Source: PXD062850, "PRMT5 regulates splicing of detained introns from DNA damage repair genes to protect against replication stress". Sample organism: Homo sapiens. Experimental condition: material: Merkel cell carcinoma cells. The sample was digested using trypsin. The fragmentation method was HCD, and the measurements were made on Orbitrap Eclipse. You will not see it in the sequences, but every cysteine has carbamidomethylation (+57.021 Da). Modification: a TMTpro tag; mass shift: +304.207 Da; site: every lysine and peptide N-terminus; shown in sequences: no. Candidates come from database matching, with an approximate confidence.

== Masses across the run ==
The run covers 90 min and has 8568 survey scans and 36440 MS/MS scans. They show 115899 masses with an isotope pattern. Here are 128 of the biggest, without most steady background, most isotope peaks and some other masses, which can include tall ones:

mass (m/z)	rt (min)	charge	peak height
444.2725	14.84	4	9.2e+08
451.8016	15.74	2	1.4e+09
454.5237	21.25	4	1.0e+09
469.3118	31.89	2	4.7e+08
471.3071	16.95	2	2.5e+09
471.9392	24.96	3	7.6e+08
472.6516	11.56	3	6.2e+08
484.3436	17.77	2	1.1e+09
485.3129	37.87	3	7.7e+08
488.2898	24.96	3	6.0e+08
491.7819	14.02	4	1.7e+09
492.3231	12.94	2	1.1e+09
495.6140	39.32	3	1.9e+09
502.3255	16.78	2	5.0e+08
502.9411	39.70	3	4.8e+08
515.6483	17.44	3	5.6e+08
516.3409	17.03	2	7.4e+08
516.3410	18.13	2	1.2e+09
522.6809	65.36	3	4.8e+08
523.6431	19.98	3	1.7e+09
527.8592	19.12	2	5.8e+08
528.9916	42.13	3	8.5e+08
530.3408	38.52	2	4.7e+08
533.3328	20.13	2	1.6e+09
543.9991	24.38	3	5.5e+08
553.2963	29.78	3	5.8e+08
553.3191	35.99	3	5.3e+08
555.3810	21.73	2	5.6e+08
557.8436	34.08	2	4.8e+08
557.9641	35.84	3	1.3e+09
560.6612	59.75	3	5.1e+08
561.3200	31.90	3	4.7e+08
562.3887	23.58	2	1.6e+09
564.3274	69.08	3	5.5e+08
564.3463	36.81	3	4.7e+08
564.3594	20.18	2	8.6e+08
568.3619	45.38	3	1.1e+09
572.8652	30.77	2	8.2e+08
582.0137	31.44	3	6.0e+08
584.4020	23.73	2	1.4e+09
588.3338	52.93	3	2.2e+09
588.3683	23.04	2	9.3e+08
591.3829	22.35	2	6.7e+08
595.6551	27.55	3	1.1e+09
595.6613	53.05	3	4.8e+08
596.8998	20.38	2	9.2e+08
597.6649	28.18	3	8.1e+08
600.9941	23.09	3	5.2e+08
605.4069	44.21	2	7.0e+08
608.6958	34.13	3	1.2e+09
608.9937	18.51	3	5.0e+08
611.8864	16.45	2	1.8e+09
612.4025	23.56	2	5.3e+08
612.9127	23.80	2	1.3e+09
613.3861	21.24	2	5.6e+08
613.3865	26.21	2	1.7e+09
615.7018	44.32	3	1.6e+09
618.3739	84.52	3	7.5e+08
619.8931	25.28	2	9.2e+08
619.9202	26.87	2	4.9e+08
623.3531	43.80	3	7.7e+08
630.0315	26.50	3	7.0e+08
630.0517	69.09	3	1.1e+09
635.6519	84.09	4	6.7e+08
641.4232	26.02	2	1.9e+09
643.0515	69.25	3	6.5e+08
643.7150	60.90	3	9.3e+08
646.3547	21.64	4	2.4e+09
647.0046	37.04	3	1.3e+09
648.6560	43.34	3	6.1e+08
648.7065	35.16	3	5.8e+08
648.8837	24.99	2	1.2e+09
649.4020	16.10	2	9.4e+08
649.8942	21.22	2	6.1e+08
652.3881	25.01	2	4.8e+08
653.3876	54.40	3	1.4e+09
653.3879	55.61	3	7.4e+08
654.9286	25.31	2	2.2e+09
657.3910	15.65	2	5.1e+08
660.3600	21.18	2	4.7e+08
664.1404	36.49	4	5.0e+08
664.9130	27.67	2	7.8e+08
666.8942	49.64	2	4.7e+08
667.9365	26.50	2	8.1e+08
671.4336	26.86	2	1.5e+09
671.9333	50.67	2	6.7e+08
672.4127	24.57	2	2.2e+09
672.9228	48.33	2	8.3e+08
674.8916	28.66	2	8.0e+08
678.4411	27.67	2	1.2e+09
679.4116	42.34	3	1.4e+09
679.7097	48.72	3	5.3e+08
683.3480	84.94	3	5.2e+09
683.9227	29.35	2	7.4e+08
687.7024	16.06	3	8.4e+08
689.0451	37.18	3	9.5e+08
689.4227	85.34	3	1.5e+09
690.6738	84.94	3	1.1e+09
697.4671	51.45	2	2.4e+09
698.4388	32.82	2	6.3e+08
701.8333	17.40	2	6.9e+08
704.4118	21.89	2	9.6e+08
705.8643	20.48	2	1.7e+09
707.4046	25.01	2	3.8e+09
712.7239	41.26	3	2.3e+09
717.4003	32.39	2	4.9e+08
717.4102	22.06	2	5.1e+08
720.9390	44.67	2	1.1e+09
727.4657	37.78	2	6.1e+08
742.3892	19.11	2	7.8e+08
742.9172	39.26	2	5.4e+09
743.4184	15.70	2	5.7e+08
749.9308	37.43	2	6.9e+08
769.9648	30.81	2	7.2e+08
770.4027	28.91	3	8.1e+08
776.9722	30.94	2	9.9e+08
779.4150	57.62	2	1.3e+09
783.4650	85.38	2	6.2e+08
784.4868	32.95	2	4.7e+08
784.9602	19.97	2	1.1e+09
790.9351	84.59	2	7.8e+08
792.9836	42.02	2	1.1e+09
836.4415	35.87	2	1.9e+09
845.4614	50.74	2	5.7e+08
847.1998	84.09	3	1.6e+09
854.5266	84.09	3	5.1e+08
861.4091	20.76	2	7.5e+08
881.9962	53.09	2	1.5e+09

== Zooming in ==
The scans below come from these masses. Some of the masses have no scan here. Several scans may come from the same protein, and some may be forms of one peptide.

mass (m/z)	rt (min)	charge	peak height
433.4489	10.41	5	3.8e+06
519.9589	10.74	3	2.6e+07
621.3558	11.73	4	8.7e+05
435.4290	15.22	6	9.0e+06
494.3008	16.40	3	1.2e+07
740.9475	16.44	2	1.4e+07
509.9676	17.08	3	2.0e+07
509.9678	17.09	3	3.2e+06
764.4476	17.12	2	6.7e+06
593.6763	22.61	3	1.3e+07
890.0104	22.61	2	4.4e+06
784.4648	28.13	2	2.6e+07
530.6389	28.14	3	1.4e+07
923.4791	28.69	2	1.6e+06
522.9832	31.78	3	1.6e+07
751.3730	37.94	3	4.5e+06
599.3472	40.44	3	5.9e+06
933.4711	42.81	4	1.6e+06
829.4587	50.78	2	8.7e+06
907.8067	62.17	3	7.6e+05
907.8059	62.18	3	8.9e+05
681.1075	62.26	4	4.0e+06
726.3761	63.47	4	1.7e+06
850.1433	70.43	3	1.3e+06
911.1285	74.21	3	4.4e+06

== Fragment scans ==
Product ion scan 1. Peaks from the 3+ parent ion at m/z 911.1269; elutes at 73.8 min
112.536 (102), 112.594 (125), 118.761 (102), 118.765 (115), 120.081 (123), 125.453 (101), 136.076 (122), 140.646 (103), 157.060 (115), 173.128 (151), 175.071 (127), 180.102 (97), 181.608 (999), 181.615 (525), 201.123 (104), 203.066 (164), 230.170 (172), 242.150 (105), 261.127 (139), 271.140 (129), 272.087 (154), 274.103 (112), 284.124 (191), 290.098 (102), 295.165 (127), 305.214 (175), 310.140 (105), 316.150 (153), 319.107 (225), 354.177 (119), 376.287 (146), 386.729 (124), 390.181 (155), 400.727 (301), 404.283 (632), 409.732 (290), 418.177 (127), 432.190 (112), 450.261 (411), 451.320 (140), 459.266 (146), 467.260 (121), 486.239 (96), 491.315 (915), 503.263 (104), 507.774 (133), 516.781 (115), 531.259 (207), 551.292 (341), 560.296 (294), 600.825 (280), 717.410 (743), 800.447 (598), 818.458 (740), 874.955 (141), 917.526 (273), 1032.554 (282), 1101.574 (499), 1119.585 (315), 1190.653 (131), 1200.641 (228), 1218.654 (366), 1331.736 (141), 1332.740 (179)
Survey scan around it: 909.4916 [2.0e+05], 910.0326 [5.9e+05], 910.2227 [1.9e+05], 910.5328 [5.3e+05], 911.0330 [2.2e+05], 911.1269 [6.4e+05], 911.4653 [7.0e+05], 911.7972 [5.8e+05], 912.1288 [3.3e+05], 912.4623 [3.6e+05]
What it could be:
  VSPETVDSVIM(ox)GNVLQSSSDAIY (highly likely, 90%)
Fragment ions:
112.536 102 unknown
112.594 125 unknown
118.761 102 unknown
118.765 115 unknown
120.081 123 unknown
125.453 101 unknown
136.076 122 immonium Y
140.646 103 unknown
157.060 115 SS-18 internal
173.128 151 TV-28 internal
175.071 127 SS internal
180.102 97 unknown
181.608 999 unknown
181.615 525 unknown
201.123 104 TV internal
203.066 164 DS internal
230.170 172 unknown
242.150 105 LQ internal
261.127 139 IM(ox) internal
271.140 129 GNV internal
272.087 154 SSD-18 internal
274.103 112 SDA internal
284.124 191 unknown
290.098 102 SSD internal
295.165 127 y2
305.214 175 intact tag
310.140 105 unknown
316.150 153 TVD internal
319.107 225 M(ox)GN internal
354.177 119 unknown
376.287 146 a1
386.729 124 unknown
390.181 155 unknown
400.727 301 unknown
404.283 632 b1
409.732 290 unknown
418.177 127 M(ox)GNV internal
432.190 112 IM(ox)GN internal
450.261 411 unknown
451.320 140 unknown
459.266 146 unknown
467.260 121 unknown
486.239 96 unknown
491.315 915 b2
503.263 104 unknown
507.774 133 unknown
516.781 115 unknown
531.259 207 unknown
551.292 341 unknown
560.296 294 unknown
600.825 280 unknown
717.410 743 b4
800.447 598 b5-18
818.458 740 b5
874.955 141 unknown
917.526 273 b6
1032.554 282 b7
1101.574 499 b8-18
1119.585 315 b8
1190.653 131 a9
1200.641 228 b9-18
1218.654 366 b9
1331.736 141 b10
1332.740 179 b10 iso1

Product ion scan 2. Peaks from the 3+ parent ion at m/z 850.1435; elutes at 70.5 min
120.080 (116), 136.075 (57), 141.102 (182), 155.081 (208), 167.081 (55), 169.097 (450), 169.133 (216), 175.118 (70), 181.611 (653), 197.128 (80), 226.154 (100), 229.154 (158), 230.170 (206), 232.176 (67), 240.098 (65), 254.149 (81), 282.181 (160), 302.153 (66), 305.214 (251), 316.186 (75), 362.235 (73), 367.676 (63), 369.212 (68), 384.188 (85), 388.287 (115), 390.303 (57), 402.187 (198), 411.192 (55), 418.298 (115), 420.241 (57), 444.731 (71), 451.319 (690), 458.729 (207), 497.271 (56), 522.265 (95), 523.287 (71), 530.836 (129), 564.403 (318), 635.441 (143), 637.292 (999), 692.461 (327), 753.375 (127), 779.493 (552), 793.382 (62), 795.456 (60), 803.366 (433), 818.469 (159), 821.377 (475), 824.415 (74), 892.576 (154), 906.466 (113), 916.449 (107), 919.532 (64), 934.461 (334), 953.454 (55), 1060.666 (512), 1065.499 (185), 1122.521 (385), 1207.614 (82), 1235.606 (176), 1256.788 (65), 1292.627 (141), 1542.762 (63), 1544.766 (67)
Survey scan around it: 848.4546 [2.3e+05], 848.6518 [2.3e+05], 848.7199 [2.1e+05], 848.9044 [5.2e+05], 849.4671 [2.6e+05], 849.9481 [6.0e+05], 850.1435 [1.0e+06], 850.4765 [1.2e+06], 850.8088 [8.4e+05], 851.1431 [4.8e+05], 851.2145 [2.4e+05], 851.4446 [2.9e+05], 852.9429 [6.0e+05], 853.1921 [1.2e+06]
What it could be:
  GCDPSIMGIGPVPAISGALK (almost certain, 99%)
Fragment ions:
120.080 116 unknown
136.075 57 unknown
141.102 182 PA-28 internal
155.081 208 GP internal
167.081 55 unknown
169.097 450 PA internal
169.133 216 PV-28 internal
175.118 70 unknown
181.611 653 unknown
197.128 80 PV internal
226.154 100 unknown
229.154 158 unknown
230.170 206 unknown
232.176 67 unknown
240.098 65 unknown
254.149 81 GPV internal
282.181 160 PAI internal
302.153 66 IMG internal
305.214 251 intact tag
316.186 75 unknown
362.235 73 b1
367.676 63 unknown
369.212 68 PAIS internal
384.188 85 unknown
388.287 115 unknown
390.303 57 unknown
402.187 198 unknown
411.192 55 unknown
418.298 115 unknown
420.241 57 unknown
444.731 71 unknown
451.319 690 y1
458.729 207 unknown
497.271 56 PAISGA internal
522.265 95 b2
523.287 71 unknown
530.836 129 y8^2+
564.403 318 y2
635.441 143 y3
637.292 999 b3
692.461 327 y4
753.375 127 unknown
779.493 552 y5
793.382 62 a5
795.456 60 unknown
803.366 433 b5-18
818.469 159 unknown
821.377 475 b5
824.415 74 unknown
892.576 154 y6
906.466 113 a6
916.449 107 b6-18
919.532 64 unknown
934.461 334 b6
953.454 55 unknown
1060.666 512 y8
1065.499 185 b7
1122.521 385 b8
1207.614 82 a9
1235.606 176 b9
1256.788 65 y10
1292.627 141 b10
1542.762 63 unknown
1544.766 67 unknown

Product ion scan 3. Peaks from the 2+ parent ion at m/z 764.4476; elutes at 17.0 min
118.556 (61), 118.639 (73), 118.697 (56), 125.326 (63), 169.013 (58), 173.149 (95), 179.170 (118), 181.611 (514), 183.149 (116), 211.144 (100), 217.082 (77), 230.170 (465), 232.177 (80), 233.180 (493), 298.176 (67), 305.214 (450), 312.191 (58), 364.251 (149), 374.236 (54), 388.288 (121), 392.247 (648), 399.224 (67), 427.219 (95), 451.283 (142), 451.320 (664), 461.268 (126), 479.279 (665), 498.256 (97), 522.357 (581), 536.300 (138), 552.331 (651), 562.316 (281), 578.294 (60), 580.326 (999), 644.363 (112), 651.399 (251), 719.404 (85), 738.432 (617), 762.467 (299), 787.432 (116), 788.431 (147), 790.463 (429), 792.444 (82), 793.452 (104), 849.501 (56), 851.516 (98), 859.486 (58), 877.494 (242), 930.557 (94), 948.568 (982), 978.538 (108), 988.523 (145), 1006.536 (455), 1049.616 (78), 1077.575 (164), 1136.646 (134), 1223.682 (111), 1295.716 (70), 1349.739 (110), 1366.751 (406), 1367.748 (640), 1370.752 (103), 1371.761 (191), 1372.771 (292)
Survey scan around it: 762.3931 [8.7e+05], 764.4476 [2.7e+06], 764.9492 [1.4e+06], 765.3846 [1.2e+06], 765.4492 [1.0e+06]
What it could be:
  SSTPLSEAK (almost certain, 99%)
Fragment ions:
118.556 61 unknown
118.639 73 unknown
118.697 56 unknown
125.326 63 unknown
169.013 58 unknown
173.149 95 unknown
179.170 118 unknown
181.611 514 unknown
183.149 116 PL-28 internal
211.144 100 PL internal
217.082 77 SE internal
230.170 465 unknown
232.177 80 unknown
233.180 493 unknown
298.176 67 PLS internal
305.214 450 intact tag
312.191 58 TPL internal
364.251 149 a1
374.236 54 unknown
388.288 121 unknown
392.247 648 b1
399.224 67 STPL internal
427.219 95 PLSE internal
451.283 142 a2
451.320 664 y1
461.268 126 b2-18
479.279 665 b2
498.256 97 PLSEA internal
522.357 581 y2
536.300 138 unknown
552.331 651 a3
562.316 281 b3-18
578.294 60 unknown
580.326 999 b3
644.363 112 unknown
651.399 251 y3
719.404 85 unknown
738.432 617 y4
762.467 299 a5
787.432 116 unknown
788.431 147 unknown
790.463 429 b5
792.444 82 unknown
793.452 104 unknown
849.501 56 a6
851.516 98 y5
859.486 58 b6-18
877.494 242 b6
930.557 94 y6-18
948.568 982 y6
978.538 108 a7
988.523 145 b7-18
1006.536 455 b7
1049.616 78 y7
1077.575 164 b8
1136.646 134 y8
1223.682 111 unknown
1295.716 70 unknown
1349.739 110 unknown
1366.751 406 unknown
1367.748 640 unknown
1370.752 103 unknown
1371.761 191 unknown
1372.771 292 unknown

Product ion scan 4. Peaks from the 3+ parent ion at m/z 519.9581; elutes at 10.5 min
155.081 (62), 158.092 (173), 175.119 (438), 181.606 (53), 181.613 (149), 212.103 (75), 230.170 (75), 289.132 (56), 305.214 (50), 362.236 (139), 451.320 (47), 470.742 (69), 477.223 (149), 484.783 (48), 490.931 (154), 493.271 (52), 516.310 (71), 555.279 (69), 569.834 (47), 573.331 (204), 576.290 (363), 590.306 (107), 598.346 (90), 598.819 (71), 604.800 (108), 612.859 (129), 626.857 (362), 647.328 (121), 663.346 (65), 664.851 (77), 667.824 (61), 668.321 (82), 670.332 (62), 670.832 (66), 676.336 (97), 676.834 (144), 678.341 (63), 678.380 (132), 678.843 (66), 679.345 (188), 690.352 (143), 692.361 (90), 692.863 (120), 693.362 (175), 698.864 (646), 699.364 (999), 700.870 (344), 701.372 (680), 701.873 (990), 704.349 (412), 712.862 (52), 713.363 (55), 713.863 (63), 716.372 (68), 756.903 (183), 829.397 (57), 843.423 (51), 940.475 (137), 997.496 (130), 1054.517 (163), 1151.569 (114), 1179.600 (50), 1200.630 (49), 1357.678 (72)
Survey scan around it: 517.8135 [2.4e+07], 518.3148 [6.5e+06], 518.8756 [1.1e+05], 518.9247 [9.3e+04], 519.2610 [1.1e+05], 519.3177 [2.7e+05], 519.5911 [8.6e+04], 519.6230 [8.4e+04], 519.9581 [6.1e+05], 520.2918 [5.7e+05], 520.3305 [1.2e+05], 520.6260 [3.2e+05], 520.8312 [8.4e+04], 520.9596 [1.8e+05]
What it could be:
  GPGGPR(me2)GGLGGGMR (more likely than not, 80%)
  none of these (less likely, 20%)
Fragment ions:
155.081 62 unknown
158.092 173 y1-17
175.119 438 y1
181.606 53 unknown
181.613 149 unknown
212.103 75 PGG internal
230.170 75 unknown
289.132 56 y2-17
305.214 50 intact tag
362.236 139 b1
451.320 47 unknown
470.742 69 unknown
477.223 149 y5
484.783 48 b8^2+
490.931 154 unknown
493.271 52 y10^2+
516.310 71 b3
555.279 69 unknown
569.834 47 b10^2+
573.331 204 b4
576.290 363 unknown
590.306 107 y6
598.346 90 b11^2+
598.819 71 y13^2+
604.800 108 unknown
612.859 129 unknown
626.857 362 b12^2+
647.328 121 y7
663.346 65 unknown
664.851 77 unknown
667.824 61 unknown
668.321 82 unknown
670.332 62 unknown
670.832 66 unknown
676.336 97 unknown
676.834 144 unknown
678.341 63 unknown
678.380 132 unknown
678.843 66 unknown
679.345 188 unknown
690.352 143 unknown
692.361 90 unknown
692.863 120 unknown
693.362 175 unknown
698.864 646 unknown
699.364 999 unknown
700.870 344 unknown
701.372 680 unknown
701.873 990 unknown
704.349 412 y8
712.862 52 unknown
713.363 55 unknown
713.863 63 unknown
716.372 68 unknown
756.903 183 unknown
829.397 57 unknown
843.423 51 unknown
940.475 137 unknown
997.496 130 unknown
1054.517 163 unknown
1151.569 114 unknown
1179.600 50 y13-17
1200.630 49 unknown
1357.678 72 unknown

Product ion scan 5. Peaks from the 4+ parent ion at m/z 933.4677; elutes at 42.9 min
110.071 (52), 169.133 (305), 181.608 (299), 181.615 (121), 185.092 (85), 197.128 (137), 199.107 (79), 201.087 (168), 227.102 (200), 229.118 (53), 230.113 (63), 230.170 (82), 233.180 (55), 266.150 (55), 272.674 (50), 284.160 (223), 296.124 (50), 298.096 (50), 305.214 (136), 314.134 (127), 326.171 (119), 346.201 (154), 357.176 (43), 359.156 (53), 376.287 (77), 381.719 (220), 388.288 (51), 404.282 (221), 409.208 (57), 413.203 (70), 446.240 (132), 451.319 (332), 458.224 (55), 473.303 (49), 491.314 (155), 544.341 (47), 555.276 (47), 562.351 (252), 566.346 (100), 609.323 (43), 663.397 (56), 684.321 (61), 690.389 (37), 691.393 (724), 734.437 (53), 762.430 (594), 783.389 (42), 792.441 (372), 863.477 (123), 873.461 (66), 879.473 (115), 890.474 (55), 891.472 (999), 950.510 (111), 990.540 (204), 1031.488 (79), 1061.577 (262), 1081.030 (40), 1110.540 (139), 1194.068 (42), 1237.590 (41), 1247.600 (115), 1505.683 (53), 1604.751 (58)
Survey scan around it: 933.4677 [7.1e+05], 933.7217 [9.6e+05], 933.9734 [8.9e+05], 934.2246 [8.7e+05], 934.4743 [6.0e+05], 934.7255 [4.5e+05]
What it could be:
  VSAEAEVAPVSPEVTQEVVEEHCASPEDK (almost certain, 99%)
Fragment ions:
110.071 52 immonium H
169.133 305 PV-28 internal
181.608 299 unknown
181.615 121 unknown
185.092 85 SP internal
197.128 137 PV internal
199.107 79 PE-28 internal
201.087 168 AE internal
227.102 200 PE internal
229.118 53 EV internal
230.113 63 TQ internal
230.170 82 unknown
233.180 55 unknown
266.150 55 PVS-18 internal
272.674 50 unknown
284.160 223 PVS internal
296.124 50 SPE-18 internal
298.096 50 HC internal
305.214 136 intact tag
314.134 127 SPE internal
326.171 119 PEV internal
346.201 154 unknown
357.176 43 QEV internal
359.156 53 TQE internal
376.287 77 a1
381.719 220 unknown
388.288 51 unknown
404.282 221 b1
409.208 57 unknown
413.203 70 VSPE internal
446.240 132 unknown
451.319 332 y1
458.224 55 EVTQ internal
473.303 49 b2-18
491.314 155 b2
544.341 47 b3-18
555.276 47 PEVTQ internal
562.351 252 b3
566.346 100 y2
609.323 43 PVSPEV internal
663.397 56 a4
684.321 61 PEVTQE internal
690.389 37 unknown
691.393 724 b4
734.437 53 a5
762.430 594 b5
783.389 42 unknown
792.441 372 y4
863.477 123 a6
873.461 66 b6-18
879.473 115 y5
890.474 55 unknown
891.472 999 b6
950.510 111 y6
990.540 204 b7
1031.488 79 y15^2+
1061.577 262 b8
1081.030 40 y16^2+
1110.540 139 y7
1194.068 42 y18^2+
1237.590 41 y19^2+
1247.600 115 y8
1505.683 53 y10
1604.751 58 y11

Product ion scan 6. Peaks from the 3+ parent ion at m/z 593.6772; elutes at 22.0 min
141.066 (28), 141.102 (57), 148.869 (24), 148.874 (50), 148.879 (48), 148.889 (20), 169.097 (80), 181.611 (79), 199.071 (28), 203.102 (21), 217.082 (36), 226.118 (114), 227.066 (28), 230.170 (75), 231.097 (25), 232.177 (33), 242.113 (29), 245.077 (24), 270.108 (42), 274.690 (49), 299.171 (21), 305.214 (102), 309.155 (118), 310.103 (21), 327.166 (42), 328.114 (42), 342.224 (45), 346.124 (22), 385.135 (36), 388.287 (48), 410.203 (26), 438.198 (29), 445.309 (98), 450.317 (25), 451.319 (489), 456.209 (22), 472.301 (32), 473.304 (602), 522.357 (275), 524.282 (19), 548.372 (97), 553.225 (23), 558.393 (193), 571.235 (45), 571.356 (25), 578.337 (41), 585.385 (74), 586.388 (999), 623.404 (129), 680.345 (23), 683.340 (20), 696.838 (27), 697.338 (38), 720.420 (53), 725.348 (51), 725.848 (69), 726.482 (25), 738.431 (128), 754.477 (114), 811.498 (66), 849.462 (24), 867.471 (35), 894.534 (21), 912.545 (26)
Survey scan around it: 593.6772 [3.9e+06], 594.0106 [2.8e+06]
What it could be:
  PALPAGTEDTAK (almost certain, 99%)
Fragment ions:
141.066 28 unknown
141.102 57 PA-28 internal
148.869 24 unknown
148.874 50 unknown
148.879 48 unknown
148.889 20 unknown
169.097 80 PA internal
181.611 79 unknown
199.071 28 DT-18 internal
203.102 21 TE-28 internal
217.082 36 DT internal
226.118 114 PAG internal
227.066 28 ED-18 internal
230.170 75 unknown
231.097 25 TE internal
232.177 33 unknown
242.113 29 unknown
245.077 24 ED internal
270.108 42 unknown
274.690 49 unknown
299.171 21 unknown
305.214 102 intact tag
309.155 118 unknown
310.103 21 unknown
327.166 42 PAGT internal
328.114 42 TED-18 internal
342.224 45 unknown
346.124 22 TED internal
385.135 36 unknown
388.287 48 unknown
410.203 26 unknown
438.198 29 unknown
445.309 98 a2
450.317 25 unknown
451.319 489 y1
456.209 22 PAGTE internal
472.301 32 unknown
473.304 602 b2
522.357 275 y2
524.282 19 unknown
548.372 97 unknown
553.225 23 unknown
558.393 193 a3
571.235 45 PAGTED internal
571.356 25 unknown
578.337 41 unknown
585.385 74 unknown
586.388 999 b3
623.404 129 y3
680.345 23 unknown
683.340 20 unknown
696.838 27 unknown
697.338 38 unknown
720.420 53 y4-18
725.348 51 unknown
725.848 69 unknown
726.482 25 a5
738.431 128 y4
754.477 114 b5
811.498 66 b6
849.462 24 y5-18
867.471 35 y5
894.534 21 b7-18
912.545 26 b7

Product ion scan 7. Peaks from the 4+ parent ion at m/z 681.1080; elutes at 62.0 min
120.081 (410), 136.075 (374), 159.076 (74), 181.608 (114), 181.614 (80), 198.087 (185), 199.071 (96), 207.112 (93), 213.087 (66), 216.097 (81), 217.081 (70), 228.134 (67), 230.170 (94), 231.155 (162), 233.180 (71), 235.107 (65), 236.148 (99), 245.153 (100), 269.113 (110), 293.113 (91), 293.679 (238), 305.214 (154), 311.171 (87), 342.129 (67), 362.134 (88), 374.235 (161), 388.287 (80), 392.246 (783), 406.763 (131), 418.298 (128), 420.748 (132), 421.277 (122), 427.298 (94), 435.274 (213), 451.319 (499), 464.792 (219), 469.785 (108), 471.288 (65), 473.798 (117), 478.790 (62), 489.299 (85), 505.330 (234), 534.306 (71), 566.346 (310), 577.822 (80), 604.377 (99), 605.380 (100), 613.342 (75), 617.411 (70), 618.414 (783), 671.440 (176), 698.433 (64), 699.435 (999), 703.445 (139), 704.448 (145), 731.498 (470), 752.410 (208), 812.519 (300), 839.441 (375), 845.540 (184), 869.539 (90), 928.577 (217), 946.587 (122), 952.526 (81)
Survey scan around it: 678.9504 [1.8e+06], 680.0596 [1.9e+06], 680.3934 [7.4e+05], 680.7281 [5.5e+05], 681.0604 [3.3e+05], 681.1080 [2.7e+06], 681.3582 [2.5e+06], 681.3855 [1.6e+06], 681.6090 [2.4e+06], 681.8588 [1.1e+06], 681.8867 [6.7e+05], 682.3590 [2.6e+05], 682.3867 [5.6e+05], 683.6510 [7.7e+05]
What it could be:
  SPPLIGSESAYESFLSADDK (almost certain, 99%)
Fragment ions:
120.081 410 immonium F
136.075 374 immonium Y
159.076 74 unknown
181.608 114 unknown
181.614 80 unknown
198.087 185 unknown
199.071 96 unknown
207.112 93 unknown
213.087 66 unknown
216.097 81 unknown
217.081 70 unknown
228.134 67 unknown
230.170 94 unknown
231.155 162 unknown
233.180 71 unknown
235.107 65 unknown
236.148 99 unknown
245.153 100 unknown
269.113 110 unknown
293.113 91 unknown
293.679 238 unknown
305.214 154 intact tag
311.171 87 unknown
342.129 67 unknown
362.134 88 unknown
374.235 161 unknown
388.287 80 unknown
392.246 783 b1
406.763 131 unknown
418.298 128 unknown
420.748 132 unknown
421.277 122 PPLI internal
427.298 94 unknown
435.274 213 unknown
451.319 499 y1
464.792 219 unknown
469.785 108 unknown
471.288 65 b2-18
473.798 117 unknown
478.790 62 unknown
489.299 85 b2
505.330 234 unknown
534.306 71 unknown
566.346 310 y2
577.822 80 unknown
604.377 99 unknown
605.380 100 unknown
613.342 75 unknown
617.411 70 unknown
618.414 783 unknown
671.440 176 a4
698.433 64 unknown
699.435 999 b4
703.445 139 unknown
704.448 145 unknown
731.498 470 unknown
752.410 208 y4
812.519 300 b5
839.441 375 y5
845.540 184 unknown
869.539 90 b6
928.577 217 unknown
946.587 122 unknown
952.526 81 y6

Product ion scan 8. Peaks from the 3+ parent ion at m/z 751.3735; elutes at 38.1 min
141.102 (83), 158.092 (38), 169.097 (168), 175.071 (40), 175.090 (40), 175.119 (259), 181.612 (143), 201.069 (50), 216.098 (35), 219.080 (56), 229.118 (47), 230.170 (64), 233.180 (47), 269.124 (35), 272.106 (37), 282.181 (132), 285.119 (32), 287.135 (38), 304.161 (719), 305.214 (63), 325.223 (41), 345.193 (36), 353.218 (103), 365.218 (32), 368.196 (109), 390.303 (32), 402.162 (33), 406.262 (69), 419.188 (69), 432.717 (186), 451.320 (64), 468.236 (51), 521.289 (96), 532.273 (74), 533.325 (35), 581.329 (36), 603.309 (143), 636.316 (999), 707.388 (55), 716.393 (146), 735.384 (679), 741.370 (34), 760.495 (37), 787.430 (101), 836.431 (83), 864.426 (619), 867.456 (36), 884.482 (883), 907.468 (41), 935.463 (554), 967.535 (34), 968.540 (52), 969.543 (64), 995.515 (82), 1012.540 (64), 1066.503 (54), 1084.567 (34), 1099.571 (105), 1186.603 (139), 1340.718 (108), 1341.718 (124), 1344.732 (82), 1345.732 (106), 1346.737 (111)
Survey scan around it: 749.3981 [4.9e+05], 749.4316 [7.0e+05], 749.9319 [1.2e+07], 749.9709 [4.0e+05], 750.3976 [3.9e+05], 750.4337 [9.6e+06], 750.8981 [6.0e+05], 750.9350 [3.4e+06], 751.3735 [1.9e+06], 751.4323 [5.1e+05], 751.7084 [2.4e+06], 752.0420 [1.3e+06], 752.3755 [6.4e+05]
What it could be:
  TDDVEAMSSQPALALDER (almost certain, 99%)
Fragment ions:
141.102 83 PA-28 internal
158.092 38 y1-17
169.097 168 PA internal
175.071 40 SS internal
175.090 40 unknown
175.119 259 y1
181.612 143 unknown
201.069 50 MS-18 internal
216.098 35 SQ internal
219.080 56 MS internal
229.118 47 VE internal
230.170 64 unknown
233.180 47 unknown
269.124 35 unknown
272.106 37 unknown
282.181 132 PAL internal
285.119 32 unknown
287.135 38 y2-17
304.161 719 y2
305.214 63 intact tag
325.223 41 unknown
345.193 36 unknown
353.218 103 PALA internal
365.218 32 unknown
368.196 109 unknown
390.303 32 unknown
402.162 33 y3-17
406.262 69 b1
419.188 69 y3
432.717 186 unknown
451.320 64 unknown
468.236 51 unknown
521.289 96 b2
532.273 74 y4
533.325 35 unknown
581.329 36 PALALD internal
603.309 143 y5
636.316 999 b3
707.388 55 a4
716.393 146 y6
735.384 679 b4
741.370 34 unknown
760.495 37 unknown
787.430 101 y7
836.431 83 a5
864.426 619 b5
867.456 36 y8-17
884.482 883 y8
907.468 41 a6
935.463 554 b6
967.535 34 unknown
968.540 52 unknown
969.543 64 unknown
995.515 82 y9-17
1012.540 64 y9
1066.503 54 b7
1084.567 34 unknown
1099.571 105 y10
1186.603 139 y11
1340.718 108 unknown
1341.718 124 unknown
1344.732 82 unknown
1345.732 106 unknown
1346.737 111 unknown

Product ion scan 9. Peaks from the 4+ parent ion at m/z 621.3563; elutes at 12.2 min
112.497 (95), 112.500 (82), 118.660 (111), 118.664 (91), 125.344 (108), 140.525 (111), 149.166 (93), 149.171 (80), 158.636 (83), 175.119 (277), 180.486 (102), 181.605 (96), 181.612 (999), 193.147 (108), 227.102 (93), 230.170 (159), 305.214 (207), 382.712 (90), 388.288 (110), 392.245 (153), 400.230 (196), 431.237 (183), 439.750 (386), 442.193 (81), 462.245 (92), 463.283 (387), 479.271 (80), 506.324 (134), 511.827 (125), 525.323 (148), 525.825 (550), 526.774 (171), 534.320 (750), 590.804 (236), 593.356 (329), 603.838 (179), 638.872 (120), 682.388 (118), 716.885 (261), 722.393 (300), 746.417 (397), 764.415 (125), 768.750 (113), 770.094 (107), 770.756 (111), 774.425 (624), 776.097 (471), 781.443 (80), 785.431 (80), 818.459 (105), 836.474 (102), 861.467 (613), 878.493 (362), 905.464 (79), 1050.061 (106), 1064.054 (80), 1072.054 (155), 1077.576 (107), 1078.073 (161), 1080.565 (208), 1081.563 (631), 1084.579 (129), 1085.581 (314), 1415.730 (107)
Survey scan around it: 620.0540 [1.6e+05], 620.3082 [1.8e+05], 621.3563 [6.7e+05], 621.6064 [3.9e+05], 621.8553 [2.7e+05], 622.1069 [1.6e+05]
What it could be:
  PESKPESQIPPQRPQR (almost certain, 99%)
Fragment ions:
112.497 95 unknown
112.500 82 unknown
118.660 111 unknown
118.664 91 unknown
125.344 108 unknown
140.525 111 unknown
149.166 93 unknown
149.171 80 unknown
158.636 83 unknown
175.119 277 y1
180.486 102 unknown
181.605 96 unknown
181.612 999 unknown
193.147 108 unknown
227.102 93 unknown
230.170 159 unknown
305.214 207 intact tag
382.712 90 y6-17^2+
388.288 110 unknown
392.245 153 unknown
400.230 196 y3
431.237 183 y7-17^2+
439.750 386 y7^2+
442.193 81 PESQ internal
462.245 92 unknown
463.283 387 unknown
479.271 80 PPQR internal
506.324 134 unknown
511.827 125 unknown
525.323 148 unknown
525.825 550 b4^2+
526.774 171 unknown
534.320 750 unknown
590.804 236 unknown
593.356 329 unknown
603.838 179 y10^2+
638.872 120 b6^2+
682.388 118 b7^2+
716.885 261 y12^2+
722.393 300 unknown
746.417 397 b8^2+
764.415 125 y6-17
768.750 113 unknown
770.094 107 b15^3+
770.756 111 unknown
774.425 624 unknown
776.097 471 unknown
781.443 80 y6
785.431 80 unknown
818.459 105 unknown
836.474 102 unknown
861.467 613 y7-17
878.493 362 y7
905.464 79 unknown
1050.061 106 unknown
1064.054 80 unknown
1072.054 155 unknown
1077.576 107 unknown
1078.073 161 unknown
1080.565 208 unknown
1081.563 631 unknown
1084.579 129 unknown
1085.581 314 unknown
1415.730 107 y12-17

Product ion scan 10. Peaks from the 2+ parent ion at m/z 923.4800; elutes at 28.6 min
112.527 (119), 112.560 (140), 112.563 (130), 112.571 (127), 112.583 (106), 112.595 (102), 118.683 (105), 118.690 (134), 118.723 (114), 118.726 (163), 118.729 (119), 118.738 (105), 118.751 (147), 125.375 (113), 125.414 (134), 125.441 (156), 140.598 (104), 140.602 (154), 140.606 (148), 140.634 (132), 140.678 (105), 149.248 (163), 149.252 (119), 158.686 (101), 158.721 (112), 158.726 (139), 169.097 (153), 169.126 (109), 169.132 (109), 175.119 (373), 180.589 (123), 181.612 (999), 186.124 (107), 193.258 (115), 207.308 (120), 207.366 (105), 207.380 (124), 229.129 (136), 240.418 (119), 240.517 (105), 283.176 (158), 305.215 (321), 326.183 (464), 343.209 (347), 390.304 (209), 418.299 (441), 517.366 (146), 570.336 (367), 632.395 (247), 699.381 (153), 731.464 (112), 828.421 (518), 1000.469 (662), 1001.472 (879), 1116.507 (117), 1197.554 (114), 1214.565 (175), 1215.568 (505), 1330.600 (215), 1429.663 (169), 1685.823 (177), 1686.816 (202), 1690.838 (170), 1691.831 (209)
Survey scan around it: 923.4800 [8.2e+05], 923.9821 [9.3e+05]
What it could be:
  LVDVDGDEEAGVPAR (almost certain, 99%)
Fragment ions:
112.527 119 unknown
112.560 140 unknown
112.563 130 unknown
112.571 127 unknown
112.583 106 unknown
112.595 102 unknown
118.683 105 unknown
118.690 134 unknown
118.723 114 unknown
118.726 163 unknown
118.729 119 unknown
118.738 105 unknown
118.751 147 unknown
125.375 113 unknown
125.414 134 unknown
125.441 156 unknown
140.598 104 unknown
140.602 154 unknown
140.606 148 unknown
140.634 132 unknown
140.678 105 unknown
149.248 163 unknown
149.252 119 unknown
158.686 101 unknown
158.721 112 unknown
158.726 139 unknown
169.097 153 unknown
169.126 109 unknown
169.132 109 unknown
175.119 373 y1
180.589 123 unknown
181.612 999 unknown
186.124 107 unknown
193.258 115 unknown
207.308 120 unknown
207.366 105 unknown
207.380 124 unknown
229.129 136 y2-17
240.418 119 unknown
240.517 105 unknown
283.176 158 unknown
305.215 321 intact tag
326.183 464 y3-17
343.209 347 y3
390.304 209 a1
418.299 441 b1
517.366 146 b2
570.336 367 y6
632.395 247 b3
699.381 153 y7
731.464 112 b4
828.421 518 y8
1000.469 662 y10
1001.472 879 unknown
1116.507 117 unknown
1197.554 114 unknown
1214.565 175 y12
1215.568 505 unknown
1330.600 215 unknown
1429.663 169 unknown
1685.823 177 unknown
1686.816 202 unknown
1690.838 170 unknown
1691.831 209 unknown

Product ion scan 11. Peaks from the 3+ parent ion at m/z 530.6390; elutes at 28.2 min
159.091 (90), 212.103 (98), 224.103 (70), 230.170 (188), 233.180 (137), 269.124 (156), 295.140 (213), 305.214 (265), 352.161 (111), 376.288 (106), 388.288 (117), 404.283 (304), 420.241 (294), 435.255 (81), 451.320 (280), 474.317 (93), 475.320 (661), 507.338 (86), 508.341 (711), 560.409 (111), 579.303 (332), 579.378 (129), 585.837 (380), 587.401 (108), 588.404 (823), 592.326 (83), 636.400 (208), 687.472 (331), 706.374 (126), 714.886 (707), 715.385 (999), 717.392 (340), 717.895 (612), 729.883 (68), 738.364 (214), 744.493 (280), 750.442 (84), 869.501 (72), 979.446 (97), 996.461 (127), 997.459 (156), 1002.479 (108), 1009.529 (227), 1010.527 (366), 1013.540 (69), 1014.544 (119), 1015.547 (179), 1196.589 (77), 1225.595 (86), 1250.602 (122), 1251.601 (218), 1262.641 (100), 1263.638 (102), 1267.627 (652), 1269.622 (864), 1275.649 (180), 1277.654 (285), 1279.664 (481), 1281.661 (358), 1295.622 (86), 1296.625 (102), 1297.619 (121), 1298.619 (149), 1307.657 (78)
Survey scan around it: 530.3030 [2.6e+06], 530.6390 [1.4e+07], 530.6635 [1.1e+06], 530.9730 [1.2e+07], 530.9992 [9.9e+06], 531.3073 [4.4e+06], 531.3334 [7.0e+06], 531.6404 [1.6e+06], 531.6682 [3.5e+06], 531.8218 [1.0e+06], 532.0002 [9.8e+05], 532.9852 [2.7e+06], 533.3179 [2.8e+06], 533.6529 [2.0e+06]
What it could be: no peptide assigned

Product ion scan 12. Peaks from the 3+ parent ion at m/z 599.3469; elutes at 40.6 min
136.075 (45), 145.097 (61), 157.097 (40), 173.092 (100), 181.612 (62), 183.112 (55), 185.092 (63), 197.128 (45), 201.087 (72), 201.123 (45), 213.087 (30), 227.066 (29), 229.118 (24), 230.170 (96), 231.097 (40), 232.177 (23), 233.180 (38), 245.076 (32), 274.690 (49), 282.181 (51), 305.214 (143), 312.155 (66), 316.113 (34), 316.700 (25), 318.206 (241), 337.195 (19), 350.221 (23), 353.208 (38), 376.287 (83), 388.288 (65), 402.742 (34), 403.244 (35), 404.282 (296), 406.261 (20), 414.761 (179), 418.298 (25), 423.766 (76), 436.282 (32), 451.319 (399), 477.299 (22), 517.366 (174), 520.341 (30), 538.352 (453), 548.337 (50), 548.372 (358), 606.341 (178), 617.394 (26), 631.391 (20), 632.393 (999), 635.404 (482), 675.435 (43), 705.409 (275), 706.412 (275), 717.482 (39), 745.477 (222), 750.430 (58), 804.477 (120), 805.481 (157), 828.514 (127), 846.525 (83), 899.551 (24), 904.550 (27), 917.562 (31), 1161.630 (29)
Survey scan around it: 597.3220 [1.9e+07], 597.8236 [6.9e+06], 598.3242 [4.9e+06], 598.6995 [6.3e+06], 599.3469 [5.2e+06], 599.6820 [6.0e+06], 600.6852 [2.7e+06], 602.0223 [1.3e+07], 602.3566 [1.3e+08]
What it could be:
  VLDITAEDPSK (almost certain, 99%)
Fragment ions:
136.075 45 unknown
145.097 61 TA-28 internal
157.097 40 PS-28 internal
173.092 100 TA internal
181.612 62 unknown
183.112 55 unknown
185.092 63 PS internal
197.128 45 unknown
201.087 72 AE internal
201.123 45 LD-28 internal
213.087 30 DP internal
227.066 29 ED-18 internal
229.118 24 LD internal
230.170 96 unknown
231.097 40 unknown
232.177 23 unknown
233.180 38 unknown
245.076 32 ED internal
274.690 49 unknown
282.181 51 unknown
305.214 143 intact tag
312.155 66 unknown
316.113 34 AED internal
316.700 25 unknown
318.206 241 y3^2+
337.195 19 unknown
350.221 23 unknown
353.208 38 unknown
376.287 83 a1
388.288 65 unknown
402.742 34 unknown
403.244 35 unknown
404.282 296 b1
406.261 20 unknown
414.761 179 unknown
418.298 25 unknown
423.766 76 unknown
436.282 32 unknown
451.319 399 y1
477.299 22 unknown
517.366 174 b2
520.341 30 y2-18
538.352 453 y2
548.337 50 unknown
548.372 358 unknown
606.341 178 unknown
617.394 26 y3-18
631.391 20 unknown
632.393 999 b3
635.404 482 y3
675.435 43 unknown
705.409 275 unknown
706.412 275 unknown
717.482 39 a4
745.477 222 b4
750.430 58 y4
804.477 120 unknown
805.481 157 unknown
828.514 127 b5-18
846.525 83 b5
899.551 24 b6-18
904.550 27 unknown
917.562 31 b6
1161.630 29 b8

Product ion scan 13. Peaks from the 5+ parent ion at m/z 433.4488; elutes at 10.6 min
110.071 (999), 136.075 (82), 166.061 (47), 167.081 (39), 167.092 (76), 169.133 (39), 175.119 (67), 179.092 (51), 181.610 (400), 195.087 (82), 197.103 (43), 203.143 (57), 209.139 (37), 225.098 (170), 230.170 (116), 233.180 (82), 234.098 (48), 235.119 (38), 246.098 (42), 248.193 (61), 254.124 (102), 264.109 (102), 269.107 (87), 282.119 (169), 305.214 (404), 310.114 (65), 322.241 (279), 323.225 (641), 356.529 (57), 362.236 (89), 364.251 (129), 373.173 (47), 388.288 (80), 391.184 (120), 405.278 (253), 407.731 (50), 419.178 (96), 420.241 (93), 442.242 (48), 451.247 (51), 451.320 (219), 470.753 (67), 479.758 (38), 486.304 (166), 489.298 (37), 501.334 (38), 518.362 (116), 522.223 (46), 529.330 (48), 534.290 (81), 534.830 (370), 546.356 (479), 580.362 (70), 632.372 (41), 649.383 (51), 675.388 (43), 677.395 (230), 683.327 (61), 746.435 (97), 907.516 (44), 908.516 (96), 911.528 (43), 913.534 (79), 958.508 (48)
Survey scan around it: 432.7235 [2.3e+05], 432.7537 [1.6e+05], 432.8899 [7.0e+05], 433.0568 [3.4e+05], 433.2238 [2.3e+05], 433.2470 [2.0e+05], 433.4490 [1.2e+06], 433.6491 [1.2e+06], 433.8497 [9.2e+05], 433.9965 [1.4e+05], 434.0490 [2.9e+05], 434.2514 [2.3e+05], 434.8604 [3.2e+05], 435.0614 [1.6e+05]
What it could be: not identified

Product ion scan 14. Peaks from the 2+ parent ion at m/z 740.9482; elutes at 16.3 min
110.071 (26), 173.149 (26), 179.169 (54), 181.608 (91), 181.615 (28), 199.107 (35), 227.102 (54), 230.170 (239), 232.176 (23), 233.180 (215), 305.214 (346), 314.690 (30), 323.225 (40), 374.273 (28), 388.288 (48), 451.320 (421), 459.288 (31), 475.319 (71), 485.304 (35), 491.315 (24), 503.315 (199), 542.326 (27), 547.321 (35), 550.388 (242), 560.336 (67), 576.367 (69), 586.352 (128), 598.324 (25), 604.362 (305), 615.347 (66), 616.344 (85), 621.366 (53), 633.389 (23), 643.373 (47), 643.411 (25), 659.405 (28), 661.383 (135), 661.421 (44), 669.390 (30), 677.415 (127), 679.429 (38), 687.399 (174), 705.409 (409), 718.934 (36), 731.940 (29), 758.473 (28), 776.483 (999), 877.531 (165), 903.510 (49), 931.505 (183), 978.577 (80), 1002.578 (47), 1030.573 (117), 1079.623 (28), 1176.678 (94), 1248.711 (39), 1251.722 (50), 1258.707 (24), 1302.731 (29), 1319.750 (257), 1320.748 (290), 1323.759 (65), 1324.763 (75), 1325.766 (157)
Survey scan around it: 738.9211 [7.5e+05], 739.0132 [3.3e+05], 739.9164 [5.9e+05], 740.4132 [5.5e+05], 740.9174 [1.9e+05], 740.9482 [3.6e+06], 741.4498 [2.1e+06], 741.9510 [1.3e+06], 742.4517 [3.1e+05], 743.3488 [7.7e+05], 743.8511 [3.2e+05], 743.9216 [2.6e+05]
What it could be:
  PTTTPEVK (almost certain, 99%)
Fragment ions:
110.071 26 unknown
173.149 26 unknown
179.169 54 unknown
181.608 91 unknown
181.615 28 unknown
199.107 35 TP internal
227.102 54 PE internal
230.170 239 unknown
232.176 23 unknown
233.180 215 unknown
305.214 346 intact tag
314.690 30 unknown
323.225 40 unknown
374.273 28 a1
388.288 48 unknown
451.320 421 y1
459.288 31 unknown
475.319 71 a2
485.304 35 b2-18
491.315 24 unknown
503.315 199 b2
542.326 27 unknown
547.321 35 unknown
550.388 242 y2
560.336 67 unknown
576.367 69 a3
586.352 128 b3-18
598.324 25 unknown
604.362 305 b3
615.347 66 unknown
616.344 85 unknown
621.366 53 unknown
633.389 23 unknown
643.373 47 unknown
643.411 25 unknown
659.405 28 unknown
661.383 135 unknown
661.421 44 y3-18
669.390 30 unknown
677.415 127 a4
679.429 38 y3
687.399 174 b4-18
705.409 409 b4
718.934 36 unknown
731.940 29 prec-18^2+
758.473 28 y4-18
776.483 999 y4
877.531 165 y5
903.510 49 a6
931.505 183 b6
978.577 80 y6
1002.578 47 a7
1030.573 117 b7
1079.623 28 y7
1176.678 94 unknown
1248.711 39 unknown
1251.722 50 unknown
1258.707 24 unknown
1302.731 29 unknown
1319.750 257 unknown
1320.748 290 unknown
1323.759 65 unknown
1324.763 75 unknown
1325.766 157 unknown

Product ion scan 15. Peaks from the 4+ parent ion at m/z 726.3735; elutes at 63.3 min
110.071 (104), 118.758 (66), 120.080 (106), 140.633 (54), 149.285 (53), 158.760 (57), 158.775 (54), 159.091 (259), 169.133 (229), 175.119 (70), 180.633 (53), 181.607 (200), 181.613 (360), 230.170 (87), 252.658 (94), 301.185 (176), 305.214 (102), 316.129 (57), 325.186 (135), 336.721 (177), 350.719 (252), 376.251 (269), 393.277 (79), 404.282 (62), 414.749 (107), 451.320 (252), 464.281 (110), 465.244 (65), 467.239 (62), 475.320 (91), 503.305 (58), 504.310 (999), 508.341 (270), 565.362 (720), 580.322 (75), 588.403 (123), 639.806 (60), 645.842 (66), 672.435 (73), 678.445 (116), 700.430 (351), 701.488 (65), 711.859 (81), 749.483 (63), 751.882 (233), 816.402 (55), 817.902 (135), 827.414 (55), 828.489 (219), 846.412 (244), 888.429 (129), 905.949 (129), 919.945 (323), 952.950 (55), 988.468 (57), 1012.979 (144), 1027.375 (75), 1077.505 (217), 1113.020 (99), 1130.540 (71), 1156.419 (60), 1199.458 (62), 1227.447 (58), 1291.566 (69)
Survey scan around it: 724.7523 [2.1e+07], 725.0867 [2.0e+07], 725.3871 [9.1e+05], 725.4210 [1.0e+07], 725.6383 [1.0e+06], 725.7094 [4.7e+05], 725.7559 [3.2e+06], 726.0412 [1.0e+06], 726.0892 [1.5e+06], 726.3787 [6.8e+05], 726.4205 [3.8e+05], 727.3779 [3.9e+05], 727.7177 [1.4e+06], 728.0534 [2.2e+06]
What it could be: none found

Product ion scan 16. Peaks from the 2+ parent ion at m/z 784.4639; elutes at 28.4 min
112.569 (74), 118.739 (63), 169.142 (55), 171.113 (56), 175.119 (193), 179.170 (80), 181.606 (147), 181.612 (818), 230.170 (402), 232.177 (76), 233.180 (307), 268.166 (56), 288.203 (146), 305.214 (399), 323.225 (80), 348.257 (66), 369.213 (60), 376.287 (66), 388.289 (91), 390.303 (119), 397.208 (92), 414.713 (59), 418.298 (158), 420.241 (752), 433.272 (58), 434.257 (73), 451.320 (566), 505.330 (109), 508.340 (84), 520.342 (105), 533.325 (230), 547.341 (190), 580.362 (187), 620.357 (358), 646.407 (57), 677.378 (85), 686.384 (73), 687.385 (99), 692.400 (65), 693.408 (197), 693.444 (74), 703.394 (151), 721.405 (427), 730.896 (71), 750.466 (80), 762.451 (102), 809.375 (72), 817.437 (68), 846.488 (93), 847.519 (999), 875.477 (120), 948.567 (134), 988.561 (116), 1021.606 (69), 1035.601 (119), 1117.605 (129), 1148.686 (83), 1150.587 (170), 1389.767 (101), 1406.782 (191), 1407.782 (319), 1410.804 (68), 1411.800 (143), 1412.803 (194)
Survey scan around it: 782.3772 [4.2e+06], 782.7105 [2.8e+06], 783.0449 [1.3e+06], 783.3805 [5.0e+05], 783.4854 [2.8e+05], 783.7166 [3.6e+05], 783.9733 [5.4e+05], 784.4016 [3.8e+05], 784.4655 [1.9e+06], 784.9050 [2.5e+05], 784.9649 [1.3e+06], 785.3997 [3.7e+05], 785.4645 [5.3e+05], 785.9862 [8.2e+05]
What it could be:
  DLSTPGLEK (almost certain, 99%)
Fragment ions:
112.569 74 unknown
118.739 63 unknown
169.142 55 unknown
171.113 56 GL internal
175.119 193 unknown
179.170 80 unknown
181.606 147 unknown
181.612 818 unknown
230.170 402 unknown
232.177 76 unknown
233.180 307 unknown
268.166 56 PGL internal
288.203 146 unknown
305.214 399 intact tag
323.225 80 unknown
348.257 66 unknown
369.213 60 TPGL internal
376.287 66 unknown
388.289 91 unknown
390.303 119 unknown
397.208 92 PGLE internal
414.713 59 unknown
418.298 158 unknown
420.241 752 b1
433.272 58 unknown
434.257 73 unknown
451.320 566 y1
505.330 109 a2
508.340 84 unknown
520.342 105 unknown
533.325 230 b2
547.341 190 unknown
580.362 187 y2
620.357 358 b3
646.407 57 unknown
677.378 85 unknown
686.384 73 unknown
687.385 99 unknown
692.400 65 unknown
693.408 197 a4
693.444 74 y3
703.394 151 b4-18
721.405 427 b4
730.896 71 unknown
750.466 80 y4
762.451 102 unknown
809.375 72 unknown
817.437 68 unknown
846.488 93 unknown
847.519 999 y5
875.477 120 b6
948.567 134 y6
988.561 116 b7
1021.606 69 unknown
1035.601 119 y7
1117.605 129 b8
1148.686 83 y8
1150.587 170 unknown
1389.767 101 unknown
1406.782 191 unknown
1407.782 319 unknown
1410.804 68 unknown
1411.800 143 unknown
1412.803 194 unknown

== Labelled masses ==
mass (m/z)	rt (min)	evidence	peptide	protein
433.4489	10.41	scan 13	unknown	-
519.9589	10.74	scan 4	GPGGPR(me2)GGLGGGMR (uncertain)	G3BP1, if the peptide is right
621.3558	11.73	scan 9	PESKPESQIPPQRPQR	G3BP1
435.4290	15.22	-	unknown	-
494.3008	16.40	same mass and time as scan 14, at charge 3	PTTTPEVK	MAP1B
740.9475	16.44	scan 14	PTTTPEVK	MAP1B
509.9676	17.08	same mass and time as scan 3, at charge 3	SSTPLSEAK	MAP1B
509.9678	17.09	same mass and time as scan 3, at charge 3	SSTPLSEAK	MAP1B
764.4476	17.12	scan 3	SSTPLSEAK	MAP1B
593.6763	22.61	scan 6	PALPAGTEDTAK	GSN
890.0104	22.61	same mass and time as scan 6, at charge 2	PALPAGTEDTAK	GSN
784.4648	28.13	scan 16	DLSTPGLEK	MAP1B
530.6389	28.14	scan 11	unknown	-
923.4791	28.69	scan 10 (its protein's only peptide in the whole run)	LVDVDGDEEAGVPAR	RASAL1 (rests on one peptide)
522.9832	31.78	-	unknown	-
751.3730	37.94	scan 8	TDDVEAMSSQPALALDER	MAP1B
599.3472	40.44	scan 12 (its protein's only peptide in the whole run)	VLDITAEDPSK	HAT1 (rests on one peptide)
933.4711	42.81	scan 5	VSAEAEVAPVSPEVTQEVVEEHCASPEDK	MAP1B
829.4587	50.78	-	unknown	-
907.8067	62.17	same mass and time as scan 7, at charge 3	SPPLIGSESAYESFLSADDK	MAP1B
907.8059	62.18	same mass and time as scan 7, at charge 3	SPPLIGSESAYESFLSADDK	MAP1B
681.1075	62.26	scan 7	SPPLIGSESAYESFLSADDK	MAP1B
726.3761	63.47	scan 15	unknown	-
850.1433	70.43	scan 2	GCDPSIMGIGPVPAISGALK	ACAA2
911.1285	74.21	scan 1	VSPETVDSVIM(ox)GNVLQSSSDAIY	ACAA2

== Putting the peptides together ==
- Scans 1 and 2: 2 peptides of 3-ketoacyl-CoA thiolase, mitochondrial (ACAA2, P42765). These scans cover residues 46-68 and 286-305 of its 397 residues.
- Scans 3, 5, 7, 8, 14 and 16: 6 peptides of Microtubule-associated protein 1B (MAP1B, P46821). These scans cover residues 742-750, 1288-1316, 1400-1419, 1478-1495, 1850-1858 and 2302-2309 of its 2468 residues.